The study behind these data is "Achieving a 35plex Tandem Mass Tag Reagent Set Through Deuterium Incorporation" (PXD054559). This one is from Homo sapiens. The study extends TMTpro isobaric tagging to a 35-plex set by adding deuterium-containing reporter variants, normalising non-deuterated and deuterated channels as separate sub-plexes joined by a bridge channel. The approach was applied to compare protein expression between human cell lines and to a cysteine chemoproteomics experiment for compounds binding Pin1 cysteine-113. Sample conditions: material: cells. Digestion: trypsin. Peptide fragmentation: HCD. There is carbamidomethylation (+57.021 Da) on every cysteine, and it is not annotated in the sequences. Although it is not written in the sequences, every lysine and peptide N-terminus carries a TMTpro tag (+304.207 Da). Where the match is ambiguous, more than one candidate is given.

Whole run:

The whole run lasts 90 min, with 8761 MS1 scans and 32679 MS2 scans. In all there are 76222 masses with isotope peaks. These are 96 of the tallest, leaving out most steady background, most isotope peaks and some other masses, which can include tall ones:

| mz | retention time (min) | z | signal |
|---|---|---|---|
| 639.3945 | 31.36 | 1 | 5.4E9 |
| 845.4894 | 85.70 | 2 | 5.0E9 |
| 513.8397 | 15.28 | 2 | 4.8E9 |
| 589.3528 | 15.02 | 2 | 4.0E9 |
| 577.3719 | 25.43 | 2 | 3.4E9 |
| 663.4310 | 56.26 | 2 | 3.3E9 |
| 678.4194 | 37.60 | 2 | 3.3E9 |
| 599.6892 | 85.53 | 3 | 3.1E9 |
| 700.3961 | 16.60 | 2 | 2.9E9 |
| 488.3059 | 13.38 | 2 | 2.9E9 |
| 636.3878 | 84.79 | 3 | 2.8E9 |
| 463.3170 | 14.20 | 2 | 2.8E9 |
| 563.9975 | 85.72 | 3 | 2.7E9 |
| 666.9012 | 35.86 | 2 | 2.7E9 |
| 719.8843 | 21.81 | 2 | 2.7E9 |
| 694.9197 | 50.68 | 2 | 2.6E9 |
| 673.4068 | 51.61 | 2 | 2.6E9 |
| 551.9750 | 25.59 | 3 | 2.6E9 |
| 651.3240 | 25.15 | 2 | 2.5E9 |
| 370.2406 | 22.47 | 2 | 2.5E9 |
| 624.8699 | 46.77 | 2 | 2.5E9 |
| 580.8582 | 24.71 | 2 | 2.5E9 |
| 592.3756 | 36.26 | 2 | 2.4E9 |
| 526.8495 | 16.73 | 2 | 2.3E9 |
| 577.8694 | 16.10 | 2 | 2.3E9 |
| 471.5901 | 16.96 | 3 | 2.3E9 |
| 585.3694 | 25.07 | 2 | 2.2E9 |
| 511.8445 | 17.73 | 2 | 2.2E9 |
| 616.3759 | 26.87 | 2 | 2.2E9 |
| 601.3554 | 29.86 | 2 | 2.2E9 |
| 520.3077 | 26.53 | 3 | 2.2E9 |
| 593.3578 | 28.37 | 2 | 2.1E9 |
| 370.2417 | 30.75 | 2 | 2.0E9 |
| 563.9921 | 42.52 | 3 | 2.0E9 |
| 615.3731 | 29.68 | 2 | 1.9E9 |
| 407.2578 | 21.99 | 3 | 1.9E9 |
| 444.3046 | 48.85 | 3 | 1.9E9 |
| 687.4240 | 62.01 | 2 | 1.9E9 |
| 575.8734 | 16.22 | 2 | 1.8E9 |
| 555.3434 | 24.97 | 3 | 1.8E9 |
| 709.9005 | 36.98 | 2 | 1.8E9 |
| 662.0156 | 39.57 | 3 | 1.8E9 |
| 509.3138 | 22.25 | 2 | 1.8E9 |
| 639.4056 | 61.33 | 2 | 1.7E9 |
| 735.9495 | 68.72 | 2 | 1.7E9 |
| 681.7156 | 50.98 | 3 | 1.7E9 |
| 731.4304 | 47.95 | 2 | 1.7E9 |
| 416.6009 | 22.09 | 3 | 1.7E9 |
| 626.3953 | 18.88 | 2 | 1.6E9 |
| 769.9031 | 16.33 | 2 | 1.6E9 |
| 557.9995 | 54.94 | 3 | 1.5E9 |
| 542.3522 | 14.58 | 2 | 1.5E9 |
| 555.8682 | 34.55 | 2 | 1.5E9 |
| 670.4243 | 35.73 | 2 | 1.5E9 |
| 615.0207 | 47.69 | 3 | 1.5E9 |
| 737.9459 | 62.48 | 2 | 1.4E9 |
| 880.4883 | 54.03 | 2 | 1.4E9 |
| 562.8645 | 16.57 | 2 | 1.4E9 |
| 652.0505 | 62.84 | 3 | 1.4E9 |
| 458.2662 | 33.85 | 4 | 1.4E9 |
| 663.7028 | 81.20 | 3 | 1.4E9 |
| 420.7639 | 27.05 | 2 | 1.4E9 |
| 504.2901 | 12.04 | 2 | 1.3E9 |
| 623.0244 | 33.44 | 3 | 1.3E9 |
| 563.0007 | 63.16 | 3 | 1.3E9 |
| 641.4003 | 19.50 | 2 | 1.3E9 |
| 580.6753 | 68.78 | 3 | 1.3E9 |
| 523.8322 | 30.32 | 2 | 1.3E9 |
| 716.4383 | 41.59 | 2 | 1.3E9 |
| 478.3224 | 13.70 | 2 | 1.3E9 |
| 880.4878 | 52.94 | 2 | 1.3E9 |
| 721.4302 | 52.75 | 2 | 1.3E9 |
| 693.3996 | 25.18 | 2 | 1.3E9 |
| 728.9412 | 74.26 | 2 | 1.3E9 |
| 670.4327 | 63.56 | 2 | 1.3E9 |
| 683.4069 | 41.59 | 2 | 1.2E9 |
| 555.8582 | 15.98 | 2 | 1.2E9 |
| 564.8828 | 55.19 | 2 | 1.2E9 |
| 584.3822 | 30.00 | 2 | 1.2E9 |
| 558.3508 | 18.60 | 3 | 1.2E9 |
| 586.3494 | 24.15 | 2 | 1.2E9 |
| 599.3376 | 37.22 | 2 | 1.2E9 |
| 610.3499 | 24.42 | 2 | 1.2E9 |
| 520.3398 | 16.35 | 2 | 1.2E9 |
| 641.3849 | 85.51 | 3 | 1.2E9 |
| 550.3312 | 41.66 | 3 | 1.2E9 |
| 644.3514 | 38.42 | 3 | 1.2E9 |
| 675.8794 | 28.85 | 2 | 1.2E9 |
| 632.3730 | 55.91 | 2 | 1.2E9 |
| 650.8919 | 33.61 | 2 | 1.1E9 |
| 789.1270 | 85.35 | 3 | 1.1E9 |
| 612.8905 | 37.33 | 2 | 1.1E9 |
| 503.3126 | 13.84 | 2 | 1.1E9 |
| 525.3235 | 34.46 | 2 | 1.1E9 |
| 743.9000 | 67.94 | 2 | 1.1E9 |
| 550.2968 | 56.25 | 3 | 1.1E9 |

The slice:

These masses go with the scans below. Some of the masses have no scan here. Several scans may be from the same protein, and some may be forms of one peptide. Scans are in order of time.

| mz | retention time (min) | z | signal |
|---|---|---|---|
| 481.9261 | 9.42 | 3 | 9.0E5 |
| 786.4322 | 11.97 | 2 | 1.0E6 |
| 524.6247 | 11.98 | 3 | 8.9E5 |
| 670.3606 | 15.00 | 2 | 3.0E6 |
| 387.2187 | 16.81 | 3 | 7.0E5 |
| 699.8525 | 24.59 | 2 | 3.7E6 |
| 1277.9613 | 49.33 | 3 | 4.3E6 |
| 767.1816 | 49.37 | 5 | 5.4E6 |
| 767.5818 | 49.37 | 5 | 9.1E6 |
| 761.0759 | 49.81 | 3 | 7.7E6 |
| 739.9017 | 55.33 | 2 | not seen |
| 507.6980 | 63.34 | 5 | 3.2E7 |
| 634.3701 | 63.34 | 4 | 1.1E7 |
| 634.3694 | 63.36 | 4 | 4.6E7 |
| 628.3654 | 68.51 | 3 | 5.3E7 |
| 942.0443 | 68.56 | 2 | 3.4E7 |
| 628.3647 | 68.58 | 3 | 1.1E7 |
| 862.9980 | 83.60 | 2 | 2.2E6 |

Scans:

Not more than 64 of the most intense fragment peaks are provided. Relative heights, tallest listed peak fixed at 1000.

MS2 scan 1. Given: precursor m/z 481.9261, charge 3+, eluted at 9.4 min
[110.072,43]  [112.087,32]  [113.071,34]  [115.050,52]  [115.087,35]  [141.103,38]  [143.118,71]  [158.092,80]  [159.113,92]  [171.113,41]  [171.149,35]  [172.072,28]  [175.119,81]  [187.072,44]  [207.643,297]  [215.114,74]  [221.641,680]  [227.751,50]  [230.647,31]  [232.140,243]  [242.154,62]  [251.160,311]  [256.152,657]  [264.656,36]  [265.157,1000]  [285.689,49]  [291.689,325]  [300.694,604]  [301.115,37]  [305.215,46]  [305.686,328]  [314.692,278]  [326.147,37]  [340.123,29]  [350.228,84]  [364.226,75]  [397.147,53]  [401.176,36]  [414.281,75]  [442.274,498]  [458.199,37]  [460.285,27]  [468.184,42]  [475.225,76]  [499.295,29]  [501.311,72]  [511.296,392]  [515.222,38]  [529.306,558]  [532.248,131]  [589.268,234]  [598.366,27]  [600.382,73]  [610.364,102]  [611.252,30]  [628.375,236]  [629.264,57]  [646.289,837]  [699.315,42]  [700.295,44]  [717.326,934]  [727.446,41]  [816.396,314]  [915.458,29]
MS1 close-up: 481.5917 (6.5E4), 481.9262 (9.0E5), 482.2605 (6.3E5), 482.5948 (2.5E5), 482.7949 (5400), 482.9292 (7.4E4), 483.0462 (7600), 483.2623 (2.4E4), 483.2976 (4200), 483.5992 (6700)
Match: HSVVAGGGGGEGR [99%]
From: La-related protein 1 (LARP1, Q6PKG0)
Matched peaks: 110.072: imm H | 112.087: imm R-NH3 | 115.050: int. GG | 143.118: int. VA-CO | 158.092: y(1)-NH3 | 171.113: int. VA | 172.072: int. GGG | 175.119: y(1) | 187.072: int. GE | 215.114: y(2)-NH3 | 221.641: b(1)²⁺ | 232.140: y(2) | 256.152: b(2)-H2O²⁺ | 265.157: b(2)²⁺ | 301.115: int. GGGE | 305.215: tag ion | 305.686: b(3)-H2O²⁺ | 314.692: b(3)²⁺ | 364.226: b(4)²⁺ | 401.176: y(4)-NH3 | 414.281: a(1) | 442.274: b(1) | 458.199: y(5)-NH3 | 475.225: y(5) | 501.311: a(2) | 511.296: b(2)-H2O | 515.222: y(6)-NH3 | 529.306: b(2) | 532.248: y(6) | 589.268: y(7) | 600.382: a(3) | 610.364: b(3)-H2O | 628.375: b(3) | 629.264: y(8)-NH3 | 646.289: y(8) | 699.315: y(9)-H2O | 700.295: y(9)-NH3 | 717.326: y(9) | 727.446: b(4) | 816.396: y(10) | 915.458: y(11)

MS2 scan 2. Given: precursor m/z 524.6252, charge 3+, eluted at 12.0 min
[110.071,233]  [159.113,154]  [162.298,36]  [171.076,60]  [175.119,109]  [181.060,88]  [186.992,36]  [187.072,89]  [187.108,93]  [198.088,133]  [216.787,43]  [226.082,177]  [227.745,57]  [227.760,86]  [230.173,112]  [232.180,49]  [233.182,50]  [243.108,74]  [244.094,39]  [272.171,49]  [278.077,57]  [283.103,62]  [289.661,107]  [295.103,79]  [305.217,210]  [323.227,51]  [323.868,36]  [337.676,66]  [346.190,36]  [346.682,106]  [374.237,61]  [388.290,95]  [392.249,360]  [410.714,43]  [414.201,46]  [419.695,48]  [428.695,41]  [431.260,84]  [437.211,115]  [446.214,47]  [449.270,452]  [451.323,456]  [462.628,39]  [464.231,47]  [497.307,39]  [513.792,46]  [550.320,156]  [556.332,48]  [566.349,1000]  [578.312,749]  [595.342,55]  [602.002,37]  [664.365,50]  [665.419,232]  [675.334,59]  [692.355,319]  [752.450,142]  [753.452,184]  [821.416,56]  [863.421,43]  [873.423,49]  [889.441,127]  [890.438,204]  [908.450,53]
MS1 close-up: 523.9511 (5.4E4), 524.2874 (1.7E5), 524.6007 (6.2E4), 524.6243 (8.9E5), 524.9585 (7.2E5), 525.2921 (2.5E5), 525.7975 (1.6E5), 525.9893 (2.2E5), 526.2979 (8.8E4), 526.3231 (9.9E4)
Match: SGENQSVDK [98%]
From: FMR1-interacting protein NUFIP2 (NUFIP2, Q7Z417)
Matched peaks: 159.113: int. SV-CO | 187.072: int. GE | 187.108: int. SV | 226.082: int. EN-H2O | 243.108: int. NQ | 244.094: int. EN | 305.217: tag ion | 392.249: b(1) | 431.260: b(2)-H2O | 449.270: b(2) | 451.323: y(1) | 550.320: a(3) | 566.349: y(2) | 578.312: b(3) | 664.365: a(4) | 665.419: y(3) | 675.334: b(4)-NH3 | 692.355: b(4) | 752.450: y(4) | 889.441: b(6)-H2O

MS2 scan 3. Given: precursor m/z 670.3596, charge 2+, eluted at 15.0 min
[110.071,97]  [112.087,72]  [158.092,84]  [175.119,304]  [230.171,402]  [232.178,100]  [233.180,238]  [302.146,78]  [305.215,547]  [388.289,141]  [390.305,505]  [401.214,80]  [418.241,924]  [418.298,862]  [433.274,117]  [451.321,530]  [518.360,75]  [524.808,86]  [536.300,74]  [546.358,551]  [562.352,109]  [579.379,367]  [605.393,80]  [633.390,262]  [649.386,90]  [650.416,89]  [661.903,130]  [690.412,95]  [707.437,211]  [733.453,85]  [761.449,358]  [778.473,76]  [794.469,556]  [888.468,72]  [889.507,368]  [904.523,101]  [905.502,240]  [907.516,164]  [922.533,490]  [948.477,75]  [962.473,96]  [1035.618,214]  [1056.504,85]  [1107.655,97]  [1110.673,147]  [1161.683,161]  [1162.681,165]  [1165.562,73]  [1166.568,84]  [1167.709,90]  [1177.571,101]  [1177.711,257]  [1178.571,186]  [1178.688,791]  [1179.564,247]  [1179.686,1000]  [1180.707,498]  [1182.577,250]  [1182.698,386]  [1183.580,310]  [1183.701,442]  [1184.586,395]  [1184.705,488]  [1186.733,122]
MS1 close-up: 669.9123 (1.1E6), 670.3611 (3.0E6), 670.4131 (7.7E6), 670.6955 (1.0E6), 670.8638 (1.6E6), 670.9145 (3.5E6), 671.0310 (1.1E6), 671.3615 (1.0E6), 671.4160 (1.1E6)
Match: SSGLGTDVGSR [90%]
From: Myotubularin-related protein 5 (SBF1, O95248)
Matched peaks: 112.087: imm R-NH3 | 158.092: y(1)-NH3 | 175.119: y(1) | 302.146: y(3)-NH3 | 305.215: tag ion | 401.214: y(4)-NH3 | 418.241: y(4) | 536.300: b(3) | 649.386: b(4) | 948.477: y(10)

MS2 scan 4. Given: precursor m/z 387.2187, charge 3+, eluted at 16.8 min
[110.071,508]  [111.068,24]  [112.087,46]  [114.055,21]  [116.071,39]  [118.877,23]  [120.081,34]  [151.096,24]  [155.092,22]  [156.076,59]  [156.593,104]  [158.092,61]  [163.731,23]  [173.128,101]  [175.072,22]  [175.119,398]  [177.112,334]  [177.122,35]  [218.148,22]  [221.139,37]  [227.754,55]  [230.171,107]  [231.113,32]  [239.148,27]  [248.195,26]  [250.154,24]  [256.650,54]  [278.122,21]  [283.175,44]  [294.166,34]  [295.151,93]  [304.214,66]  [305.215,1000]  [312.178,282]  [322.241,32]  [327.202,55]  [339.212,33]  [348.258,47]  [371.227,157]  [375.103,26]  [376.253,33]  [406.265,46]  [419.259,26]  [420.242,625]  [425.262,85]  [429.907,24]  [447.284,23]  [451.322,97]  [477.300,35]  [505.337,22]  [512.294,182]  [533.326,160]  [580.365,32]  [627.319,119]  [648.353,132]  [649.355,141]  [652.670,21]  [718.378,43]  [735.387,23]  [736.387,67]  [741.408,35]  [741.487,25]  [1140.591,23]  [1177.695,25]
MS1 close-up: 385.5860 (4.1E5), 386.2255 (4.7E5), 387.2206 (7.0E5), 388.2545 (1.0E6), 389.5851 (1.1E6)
Match: DLDSLHR [99%]
From: Thioredoxin domain-containing protein 5 (TXNDC5, Q8NBS9)
Matched peaks: 110.071: imm H | 112.087: imm R-NH3 | 156.593: y(2)²⁺ | 158.092: y(1)-NH3 | 175.119: y(1) | 256.650: y(4)²⁺ | 294.166: y(2)-H2O | 295.151: y(2)-NH3 | 305.215: tag ion | 312.178: y(2) | 420.242: b(1) | 425.262: y(3) | 512.294: y(4) | 533.326: b(2) | 627.319: y(5) | 648.353: b(3) | 735.387: b(4)

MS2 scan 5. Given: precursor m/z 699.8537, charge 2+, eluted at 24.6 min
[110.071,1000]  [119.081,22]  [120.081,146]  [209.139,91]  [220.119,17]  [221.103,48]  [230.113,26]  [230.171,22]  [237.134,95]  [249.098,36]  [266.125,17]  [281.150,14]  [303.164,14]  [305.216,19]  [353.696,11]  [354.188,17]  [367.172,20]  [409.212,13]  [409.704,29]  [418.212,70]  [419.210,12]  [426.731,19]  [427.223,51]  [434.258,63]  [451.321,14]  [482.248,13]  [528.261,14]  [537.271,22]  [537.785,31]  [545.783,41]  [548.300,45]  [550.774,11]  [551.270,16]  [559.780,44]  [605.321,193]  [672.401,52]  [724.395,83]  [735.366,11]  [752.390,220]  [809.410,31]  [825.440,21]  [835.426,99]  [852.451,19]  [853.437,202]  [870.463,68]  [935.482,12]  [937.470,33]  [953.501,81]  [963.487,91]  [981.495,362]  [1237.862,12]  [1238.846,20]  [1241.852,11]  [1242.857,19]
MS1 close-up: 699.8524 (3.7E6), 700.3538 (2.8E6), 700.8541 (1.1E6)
Match: ENGFTQHVY [99%]
From: La-related protein 1 (LARP1, Q6PKG0)
Matched peaks: 110.071: imm H | 120.081: imm F | 209.139: int. HV-CO | 230.113: int. TQ | 237.134: int. HV | 266.125: int. QH | 281.150: y(2) | 305.216: tag ion | 367.172: int. TQH | 418.212: y(3) | 434.258: b(1) | 548.300: b(2) | 550.774: b(7)-H2O²⁺ | 551.270: b(7)-NH3²⁺ | 559.780: b(7)²⁺ | 605.321: b(3) | 724.395: a(4) | 735.366: b(4)-NH3 | 752.390: b(4) | 825.440: a(5) | 835.426: b(5)-H2O | 853.437: b(5) | 953.501: a(6) | 963.487: b(6)-H2O | 981.495: b(6)

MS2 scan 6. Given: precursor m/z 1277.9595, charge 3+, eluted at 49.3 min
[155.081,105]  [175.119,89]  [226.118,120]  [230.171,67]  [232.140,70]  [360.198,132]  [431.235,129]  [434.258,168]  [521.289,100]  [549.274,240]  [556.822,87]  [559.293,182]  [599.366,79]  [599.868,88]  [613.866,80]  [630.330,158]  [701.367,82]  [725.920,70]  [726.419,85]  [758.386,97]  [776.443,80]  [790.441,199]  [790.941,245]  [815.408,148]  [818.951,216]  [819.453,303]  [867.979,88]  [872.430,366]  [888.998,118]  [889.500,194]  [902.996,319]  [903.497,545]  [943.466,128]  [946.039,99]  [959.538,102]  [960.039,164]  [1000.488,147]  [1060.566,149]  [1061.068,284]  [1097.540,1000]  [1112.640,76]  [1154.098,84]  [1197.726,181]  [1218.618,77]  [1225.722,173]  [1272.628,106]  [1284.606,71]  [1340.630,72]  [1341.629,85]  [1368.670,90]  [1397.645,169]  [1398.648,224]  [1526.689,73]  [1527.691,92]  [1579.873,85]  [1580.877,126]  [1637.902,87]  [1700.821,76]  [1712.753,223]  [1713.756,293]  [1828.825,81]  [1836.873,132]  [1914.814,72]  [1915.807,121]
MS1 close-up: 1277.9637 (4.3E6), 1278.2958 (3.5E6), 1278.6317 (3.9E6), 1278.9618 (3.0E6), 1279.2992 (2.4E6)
Match: ESPRPLQLPGAEGPAISDGEEGGGEPGAGGGAAGAAGAGR [90%]
From: La-related protein 1 (LARP1, Q6PKG0)
Matched peaks: 155.081: int. PG | 175.119: y(1) | 226.118: int. PGA | 232.140: y(2) | 360.198: y(4) | 431.235: y(5) | 434.258: b(1) | 521.289: b(2) | 549.274: y(15)²⁺ | 556.822: b(7)²⁺ | 559.293: y(7) | 630.330: y(8) | 701.367: y(9) | 725.920: b(11)²⁺ | 726.419: b(11)²⁺ iso1 | 758.386: y(10) | 790.441: b(12)²⁺ | 790.941: b(12)²⁺ iso1 | 815.408: y(11) | 818.951: b(13)²⁺ | 819.453: b(13)²⁺ iso1 | 872.430: y(12) | 902.996: b(15)²⁺ | 903.497: b(15)²⁺ iso1 | 943.466: y(13) | 959.538: b(16)²⁺ | 960.039: b(16)²⁺ iso1 | 1000.488: y(14) | 1060.566: b(18)²⁺ | 1061.068: b(18)²⁺ iso1 | 1097.540: y(15) | 1112.640: b(7) | 1197.726: a(8) | 1225.722: b(8) | 1340.630: y(18) | 1341.629: y(18) iso1 | 1397.645: y(19) | 1398.648: y(19) iso1 | 1526.689: y(20) | 1527.691: y(20) iso1 | 1579.873: b(12) | 1580.877: b(12) iso1 | 1712.753: y(22) | 1713.756: y(22) iso1 | 1914.814: y(24) | 1915.807: y(24) iso1

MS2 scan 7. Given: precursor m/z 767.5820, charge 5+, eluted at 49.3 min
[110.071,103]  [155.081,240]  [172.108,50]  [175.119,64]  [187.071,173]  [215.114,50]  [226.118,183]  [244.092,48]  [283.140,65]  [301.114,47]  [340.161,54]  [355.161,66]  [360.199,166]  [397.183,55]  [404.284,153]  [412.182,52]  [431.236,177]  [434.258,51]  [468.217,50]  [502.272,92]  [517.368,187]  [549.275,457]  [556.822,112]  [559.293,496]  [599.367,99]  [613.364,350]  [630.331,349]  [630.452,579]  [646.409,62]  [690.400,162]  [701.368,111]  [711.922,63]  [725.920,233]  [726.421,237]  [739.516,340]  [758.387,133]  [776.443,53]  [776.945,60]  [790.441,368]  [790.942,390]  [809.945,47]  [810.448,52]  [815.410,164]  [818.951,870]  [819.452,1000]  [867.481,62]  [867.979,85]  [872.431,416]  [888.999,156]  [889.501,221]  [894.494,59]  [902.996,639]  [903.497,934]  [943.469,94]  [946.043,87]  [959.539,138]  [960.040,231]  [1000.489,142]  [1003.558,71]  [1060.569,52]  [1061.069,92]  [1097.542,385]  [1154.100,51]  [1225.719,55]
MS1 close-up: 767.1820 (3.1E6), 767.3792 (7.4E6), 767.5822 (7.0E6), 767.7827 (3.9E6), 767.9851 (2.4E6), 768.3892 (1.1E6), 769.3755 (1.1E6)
Match: ESPRPLQLPGAEGPAISDGEEGGGEPGAGGGAAGAAGAGR as its M+2 isotope [99%]
From: La-related protein 1 (LARP1, Q6PKG0)
Matched peaks: 155.081: int. PG | 175.119: y(1) | 187.071: int. EG | 215.114: y(2)-NH3 | 226.118: int. PGA | 244.092: int. EGG | 283.140: int. PGAG | 301.114: int. EGGG | 340.161: int. PGAGG | 355.161: int. PGAE | 360.199: y(4) | 397.183: int. PGAGGG | 412.182: int. PGAEG | 431.236: y(5) | 434.258: b(1) | 502.272: y(6) | 549.275: y(15)²⁺ | 556.822: b(7)²⁺ | 559.293: y(7) | 613.364: b(8)²⁺ | 630.331: y(8) | 690.400: b(10)²⁺ | 701.368: y(9) | 725.920: b(11)²⁺ | 726.421: b(11)²⁺ iso1 | 758.387: y(10) | 790.441: b(12)²⁺ | 790.942: b(12)²⁺ iso1 | 809.945: b(13)-H2O²⁺ | 810.448: b(13)-H2O²⁺ iso1 | 815.410: y(11) | 818.951: b(13)²⁺ | 819.452: b(13)²⁺ iso1 | 867.481: b(14)²⁺ | 867.979: b(14)²⁺ iso1 | 872.431: y(12) | 902.996: b(15)²⁺ | 903.497: b(15)²⁺ iso1 | 943.469: y(13) | 959.539: b(16)²⁺ | 960.040: b(16)²⁺ iso1 | 1000.489: y(14) | 1060.569: b(18)²⁺ | 1061.069: b(18)²⁺ iso1 | 1097.542: y(15) | 1225.719: b(8)

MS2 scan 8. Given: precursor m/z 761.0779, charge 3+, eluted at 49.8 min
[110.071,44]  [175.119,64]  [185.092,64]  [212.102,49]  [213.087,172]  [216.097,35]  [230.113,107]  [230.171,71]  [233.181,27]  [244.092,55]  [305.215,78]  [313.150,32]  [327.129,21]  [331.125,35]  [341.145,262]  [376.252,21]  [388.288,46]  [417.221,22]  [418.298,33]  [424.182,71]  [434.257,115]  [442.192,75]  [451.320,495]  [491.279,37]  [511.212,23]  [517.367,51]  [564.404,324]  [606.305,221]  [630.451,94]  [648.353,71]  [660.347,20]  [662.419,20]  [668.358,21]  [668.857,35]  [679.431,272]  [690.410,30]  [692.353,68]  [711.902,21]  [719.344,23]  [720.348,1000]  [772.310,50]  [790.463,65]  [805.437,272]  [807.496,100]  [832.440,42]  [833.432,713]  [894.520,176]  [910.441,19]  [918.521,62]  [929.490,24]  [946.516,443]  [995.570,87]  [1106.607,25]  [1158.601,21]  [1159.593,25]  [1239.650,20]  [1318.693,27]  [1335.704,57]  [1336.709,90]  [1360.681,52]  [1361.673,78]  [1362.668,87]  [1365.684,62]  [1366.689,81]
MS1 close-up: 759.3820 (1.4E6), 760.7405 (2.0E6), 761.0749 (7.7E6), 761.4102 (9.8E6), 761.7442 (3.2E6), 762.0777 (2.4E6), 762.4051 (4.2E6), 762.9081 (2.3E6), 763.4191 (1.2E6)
Match: EGDNILPDQTSQDLK [99%]
From: Cell death regulator Aven (AVEN, Q9NQS1)
Matched peaks: 185.092: int. PD-CO | 212.102: int. QT-H2O | 213.087: int. PD | 216.097: int. SQ | 230.113: int. QT | 244.092: int. DQ | 305.215: tag ion | 331.125: int. SQD | 341.145: int. PDQ | 434.257: b(1) | 442.192: int. PDQT | 451.320: y(1) | 491.279: b(2) | 564.404: y(2) | 606.305: b(3) | 668.358: y(9)²⁺ | 679.431: y(3) | 692.353: a(4) | 720.348: b(4) | 790.463: y(4)-NH3 | 805.437: a(5) | 807.496: y(4) | 833.432: b(5) | 894.520: y(5) | 918.521: a(6) | 929.490: b(6)-NH3 | 946.516: b(6) | 995.570: y(6) | 1106.607: y(7)-NH3 | 1158.601: b(8) | 1335.704: y(9) | 1336.709: y(9) iso1

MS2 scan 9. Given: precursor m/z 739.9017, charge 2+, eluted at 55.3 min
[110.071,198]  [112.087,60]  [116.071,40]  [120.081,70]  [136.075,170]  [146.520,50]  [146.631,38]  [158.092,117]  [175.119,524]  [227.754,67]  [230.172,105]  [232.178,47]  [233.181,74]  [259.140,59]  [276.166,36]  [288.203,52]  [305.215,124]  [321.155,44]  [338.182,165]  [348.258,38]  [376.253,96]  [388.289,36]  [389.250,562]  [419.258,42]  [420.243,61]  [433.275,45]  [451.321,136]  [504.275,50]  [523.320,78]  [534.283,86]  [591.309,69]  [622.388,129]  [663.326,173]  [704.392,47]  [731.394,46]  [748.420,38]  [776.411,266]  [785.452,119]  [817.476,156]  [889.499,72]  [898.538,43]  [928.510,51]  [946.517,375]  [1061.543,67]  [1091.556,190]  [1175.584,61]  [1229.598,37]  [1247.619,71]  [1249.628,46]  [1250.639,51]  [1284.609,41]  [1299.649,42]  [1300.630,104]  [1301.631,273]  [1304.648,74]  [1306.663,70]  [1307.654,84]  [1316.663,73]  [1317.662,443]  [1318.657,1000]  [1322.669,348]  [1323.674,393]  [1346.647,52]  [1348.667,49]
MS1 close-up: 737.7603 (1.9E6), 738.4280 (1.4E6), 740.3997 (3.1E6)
Match: AFVYINEYR [99%]
From: Histone-lysine N-methyltransferase SUV39H1 (SUV39H1, O43463)
Matched peaks: 112.087: imm R-NH3 | 120.081: imm F | 136.075: imm Y | 158.092: y(1)-NH3 | 175.119: y(1) | 305.215: tag ion | 321.155: y(2)-NH3 | 338.182: y(2) | 348.258: a(1) | 376.253: b(1) | 523.320: b(2) | 622.388: b(3) | 731.394: precursor-NH3²⁺ | 785.452: b(4) | 898.538: b(5)
Likely co-fragmented peptide: NDELLSDLTR [z=2] - 276.166: y(2) | 389.250: y(3) | 504.275: y(4) | 534.283: b(2) | 591.309: y(5) | 663.326: b(3) | 704.392: y(6) | 776.411: b(4) | 817.476: y(7) | 889.499: b(5) | 946.517: y(8) | 1061.543: y(9) | 1091.556: b(7)

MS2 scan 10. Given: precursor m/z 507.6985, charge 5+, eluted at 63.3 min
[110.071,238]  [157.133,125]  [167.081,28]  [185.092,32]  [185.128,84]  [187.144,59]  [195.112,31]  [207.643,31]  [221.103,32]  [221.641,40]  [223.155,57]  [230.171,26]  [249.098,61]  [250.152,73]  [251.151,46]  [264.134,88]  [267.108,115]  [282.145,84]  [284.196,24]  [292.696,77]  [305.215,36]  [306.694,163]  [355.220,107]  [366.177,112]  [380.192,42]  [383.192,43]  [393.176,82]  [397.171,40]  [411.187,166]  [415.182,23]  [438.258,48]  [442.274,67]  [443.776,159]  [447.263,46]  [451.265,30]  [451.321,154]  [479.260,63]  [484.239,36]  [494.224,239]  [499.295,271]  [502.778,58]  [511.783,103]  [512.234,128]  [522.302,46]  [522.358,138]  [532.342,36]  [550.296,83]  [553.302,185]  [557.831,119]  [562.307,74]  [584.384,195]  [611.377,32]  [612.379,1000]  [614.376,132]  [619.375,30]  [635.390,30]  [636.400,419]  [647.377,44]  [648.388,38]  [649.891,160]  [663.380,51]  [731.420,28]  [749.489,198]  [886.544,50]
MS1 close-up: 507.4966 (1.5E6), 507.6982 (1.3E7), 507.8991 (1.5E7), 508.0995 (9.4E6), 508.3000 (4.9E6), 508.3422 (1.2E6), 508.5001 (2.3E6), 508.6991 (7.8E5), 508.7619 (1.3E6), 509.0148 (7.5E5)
Match: HGLPPSETIAIVEHINAK [99%]
From: Pyridoxal phosphate homeostasis protein (PLPBP, O94903)
Matched peaks: 110.071: imm H | 157.133: int. IA-CO | 167.081: int. PS-H2O | 185.092: int. PS | 185.128: int. IA | 195.112: int. PP | 221.641: b(1)²⁺ | 223.155: int. HI-CO | 249.098: int. EH-H2O | 250.152: b(2)²⁺ | 251.151: int. HI | 264.134: int. PPS-H2O | 267.108: int. EH | 282.145: int. PPS | 284.196: int. AIV | 305.215: tag ion | 306.694: b(3)²⁺ | 355.220: b(4)²⁺ | 366.177: int. VEH | 380.192: int. EHI | 411.187: int. PPSE | 415.182: int. PSET | 438.258: b(6)-H2O²⁺ | 442.274: b(1) | 443.776: y(5)²⁺ | 447.263: b(6)²⁺ | 451.321: y(1) | 479.260: int. IVEH | 499.295: b(2) | 502.778: b(7)-H2O²⁺ | 511.783: b(7)²⁺ | 512.234: int. PPSET | 522.358: y(2) | 553.302: b(8)-H2O²⁺ | 557.831: y(7)²⁺ | 562.307: b(8)²⁺ | 584.384: a(3) | 612.379: b(3) | 614.376: y(8)²⁺ | 619.375: y(3)-NH3 | 636.400: y(3) | 649.891: y(9)²⁺ | 749.489: y(4) | 886.544: y(5)

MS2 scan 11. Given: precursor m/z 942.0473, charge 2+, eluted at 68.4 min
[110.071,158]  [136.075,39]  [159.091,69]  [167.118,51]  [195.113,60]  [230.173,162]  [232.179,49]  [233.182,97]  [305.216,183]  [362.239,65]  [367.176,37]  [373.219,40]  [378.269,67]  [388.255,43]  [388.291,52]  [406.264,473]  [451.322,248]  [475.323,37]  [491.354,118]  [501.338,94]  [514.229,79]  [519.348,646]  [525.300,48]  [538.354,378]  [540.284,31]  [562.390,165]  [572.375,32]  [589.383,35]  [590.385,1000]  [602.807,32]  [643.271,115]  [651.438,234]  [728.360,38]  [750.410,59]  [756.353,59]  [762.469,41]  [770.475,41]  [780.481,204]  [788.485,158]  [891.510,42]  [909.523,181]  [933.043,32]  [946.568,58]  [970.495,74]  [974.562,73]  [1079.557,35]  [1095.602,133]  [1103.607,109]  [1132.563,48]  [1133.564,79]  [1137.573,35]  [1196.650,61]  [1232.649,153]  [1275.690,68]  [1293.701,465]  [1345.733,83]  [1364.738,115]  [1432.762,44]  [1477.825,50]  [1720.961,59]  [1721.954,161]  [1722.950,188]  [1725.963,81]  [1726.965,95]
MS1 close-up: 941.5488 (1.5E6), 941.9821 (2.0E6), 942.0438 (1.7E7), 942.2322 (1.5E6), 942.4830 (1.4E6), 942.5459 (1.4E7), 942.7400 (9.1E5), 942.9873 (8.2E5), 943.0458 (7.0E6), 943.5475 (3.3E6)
Match: TLAPTWEELSK [99%]
From: Thioredoxin domain-containing protein 5 (TXNDC5, Q8NBS9)
Matched peaks: 159.091: imm W | 305.216: tag ion | 378.269: a(1) | 406.264: b(1) | 451.322: y(1) | 491.354: a(2) | 501.338: b(2)-H2O | 514.229: int. PTWE | 519.348: b(2) | 538.354: y(2) | 562.390: a(3) | 572.375: b(3)-H2O | 590.385: b(3) | 643.271: int. PTWEE | 651.438: y(3) | 756.353: int. PTWEEL | 762.469: y(4)-H2O | 770.475: b(5)-H2O | 780.481: y(4) | 788.485: b(5) | 891.510: y(5)-H2O | 909.523: y(5) | 933.043: precursor-H2O²⁺ | 946.568: a(6) | 974.562: b(6) | 1095.602: y(6) | 1103.607: b(7) | 1196.650: y(7) | 1232.649: b(8) | 1275.690: y(8)-H2O | 1293.701: y(8) | 1345.733: b(9) | 1364.738: y(9) | 1432.762: b(10) | 1477.825: y(10)

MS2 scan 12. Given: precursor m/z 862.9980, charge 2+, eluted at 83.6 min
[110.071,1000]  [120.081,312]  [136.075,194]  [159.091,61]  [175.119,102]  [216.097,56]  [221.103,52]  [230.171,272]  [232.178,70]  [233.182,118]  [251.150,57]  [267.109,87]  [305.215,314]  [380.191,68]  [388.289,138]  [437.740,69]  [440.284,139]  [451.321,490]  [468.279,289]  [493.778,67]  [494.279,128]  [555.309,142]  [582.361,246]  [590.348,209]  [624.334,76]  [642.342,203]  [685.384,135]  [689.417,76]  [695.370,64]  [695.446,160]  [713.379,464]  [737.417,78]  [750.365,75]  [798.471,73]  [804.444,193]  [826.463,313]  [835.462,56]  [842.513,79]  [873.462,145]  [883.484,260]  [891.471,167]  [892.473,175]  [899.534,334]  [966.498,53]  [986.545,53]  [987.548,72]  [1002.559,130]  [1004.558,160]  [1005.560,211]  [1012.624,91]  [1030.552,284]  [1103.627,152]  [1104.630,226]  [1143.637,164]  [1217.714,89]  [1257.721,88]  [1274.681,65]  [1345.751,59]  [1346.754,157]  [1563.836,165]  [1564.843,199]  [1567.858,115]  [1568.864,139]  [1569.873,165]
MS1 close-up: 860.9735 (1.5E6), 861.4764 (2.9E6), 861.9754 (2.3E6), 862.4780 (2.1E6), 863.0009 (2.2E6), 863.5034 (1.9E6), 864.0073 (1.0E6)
Match: YSSAIGFLMK [99%]
From: Cell surface hyaluronidase CEMIP2 (CEMIP2, Q9UHN6)
Matched peaks: 120.081: imm F | 136.075: imm Y | 305.215: tag ion | 440.284: a(1) | 451.321: y(1) | 468.279: b(1) | 555.309: b(2) | 582.361: y(2) | 624.334: b(3)-H2O | 642.342: b(3) | 685.384: a(4) | 695.370: b(4)-H2O | 695.446: y(3) | 713.379: b(4) | 798.471: a(5) | 826.463: b(5) | 842.513: y(4) | 883.484: b(6) | 899.534: y(5) | 1002.559: a(7) | 1012.624: y(6) | 1030.552: b(7) | 1143.637: b(8) | 1257.721: y(9) | 1274.681: b(9)

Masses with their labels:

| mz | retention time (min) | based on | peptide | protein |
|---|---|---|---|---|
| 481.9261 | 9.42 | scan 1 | HSVVAGGGGGEGR | LARP1 |
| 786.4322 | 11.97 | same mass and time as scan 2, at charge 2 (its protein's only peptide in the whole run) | SGENQSVDK | NUFIP2 (rests on one peptide) |
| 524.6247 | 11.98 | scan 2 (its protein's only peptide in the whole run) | SGENQSVDK | NUFIP2 (rests on one peptide) |
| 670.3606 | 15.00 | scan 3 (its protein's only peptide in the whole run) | SSGLGTDVGSR | SBF1 (rests on one peptide) |
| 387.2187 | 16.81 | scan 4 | DLDSLHR | TXNDC5 |
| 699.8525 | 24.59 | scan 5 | ENGFTQHVY | LARP1 |
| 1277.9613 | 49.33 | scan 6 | ESPRPLQLPGAEGPAISDGEEGGGEPGAGGGAAGAAGAGR | LARP1 |
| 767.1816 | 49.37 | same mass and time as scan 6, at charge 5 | ESPRPLQLPGAEGPAISDGEEGGGEPGAGGGAAGAAGAGR | LARP1 |
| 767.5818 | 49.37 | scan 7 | ESPRPLQLPGAEGPAISDGEEGGGEPGAGGGAAGAAGAGR as its M+2 isotope | LARP1 |
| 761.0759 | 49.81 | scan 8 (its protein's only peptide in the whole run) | EGDNILPDQTSQDLK | AVEN (rests on one peptide) |
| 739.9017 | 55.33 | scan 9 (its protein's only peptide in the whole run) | AFVYINEYR | SUV39H1 (rests on one peptide) |
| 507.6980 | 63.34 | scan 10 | HGLPPSETIAIVEHINAK | PLPBP |
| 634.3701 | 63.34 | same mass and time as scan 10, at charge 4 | HGLPPSETIAIVEHINAK | PLPBP |
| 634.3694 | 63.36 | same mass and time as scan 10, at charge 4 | HGLPPSETIAIVEHINAK | PLPBP |
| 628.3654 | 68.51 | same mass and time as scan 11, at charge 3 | TLAPTWEELSK | TXNDC5 |
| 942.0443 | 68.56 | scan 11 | TLAPTWEELSK | TXNDC5 |
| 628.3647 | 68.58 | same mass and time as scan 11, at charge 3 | TLAPTWEELSK | TXNDC5 |
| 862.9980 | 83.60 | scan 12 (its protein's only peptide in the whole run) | YSSAIGFLMK | CEMIP2 (rests on one peptide) |

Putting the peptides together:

- Scans 1, 5, 6 and 7: 3 peptides of La-related protein 1 (LARP1, Q6PKG0). These scans cover residues 74-113, 882-890 and 1039-1051 of its 1096 residues.
- Scans 4 and 11: 2 peptides of Thioredoxin domain-containing protein 5 (TXNDC5, Q8NBS9). These scans cover residues 355-365 and 416-422 of its 432 residues.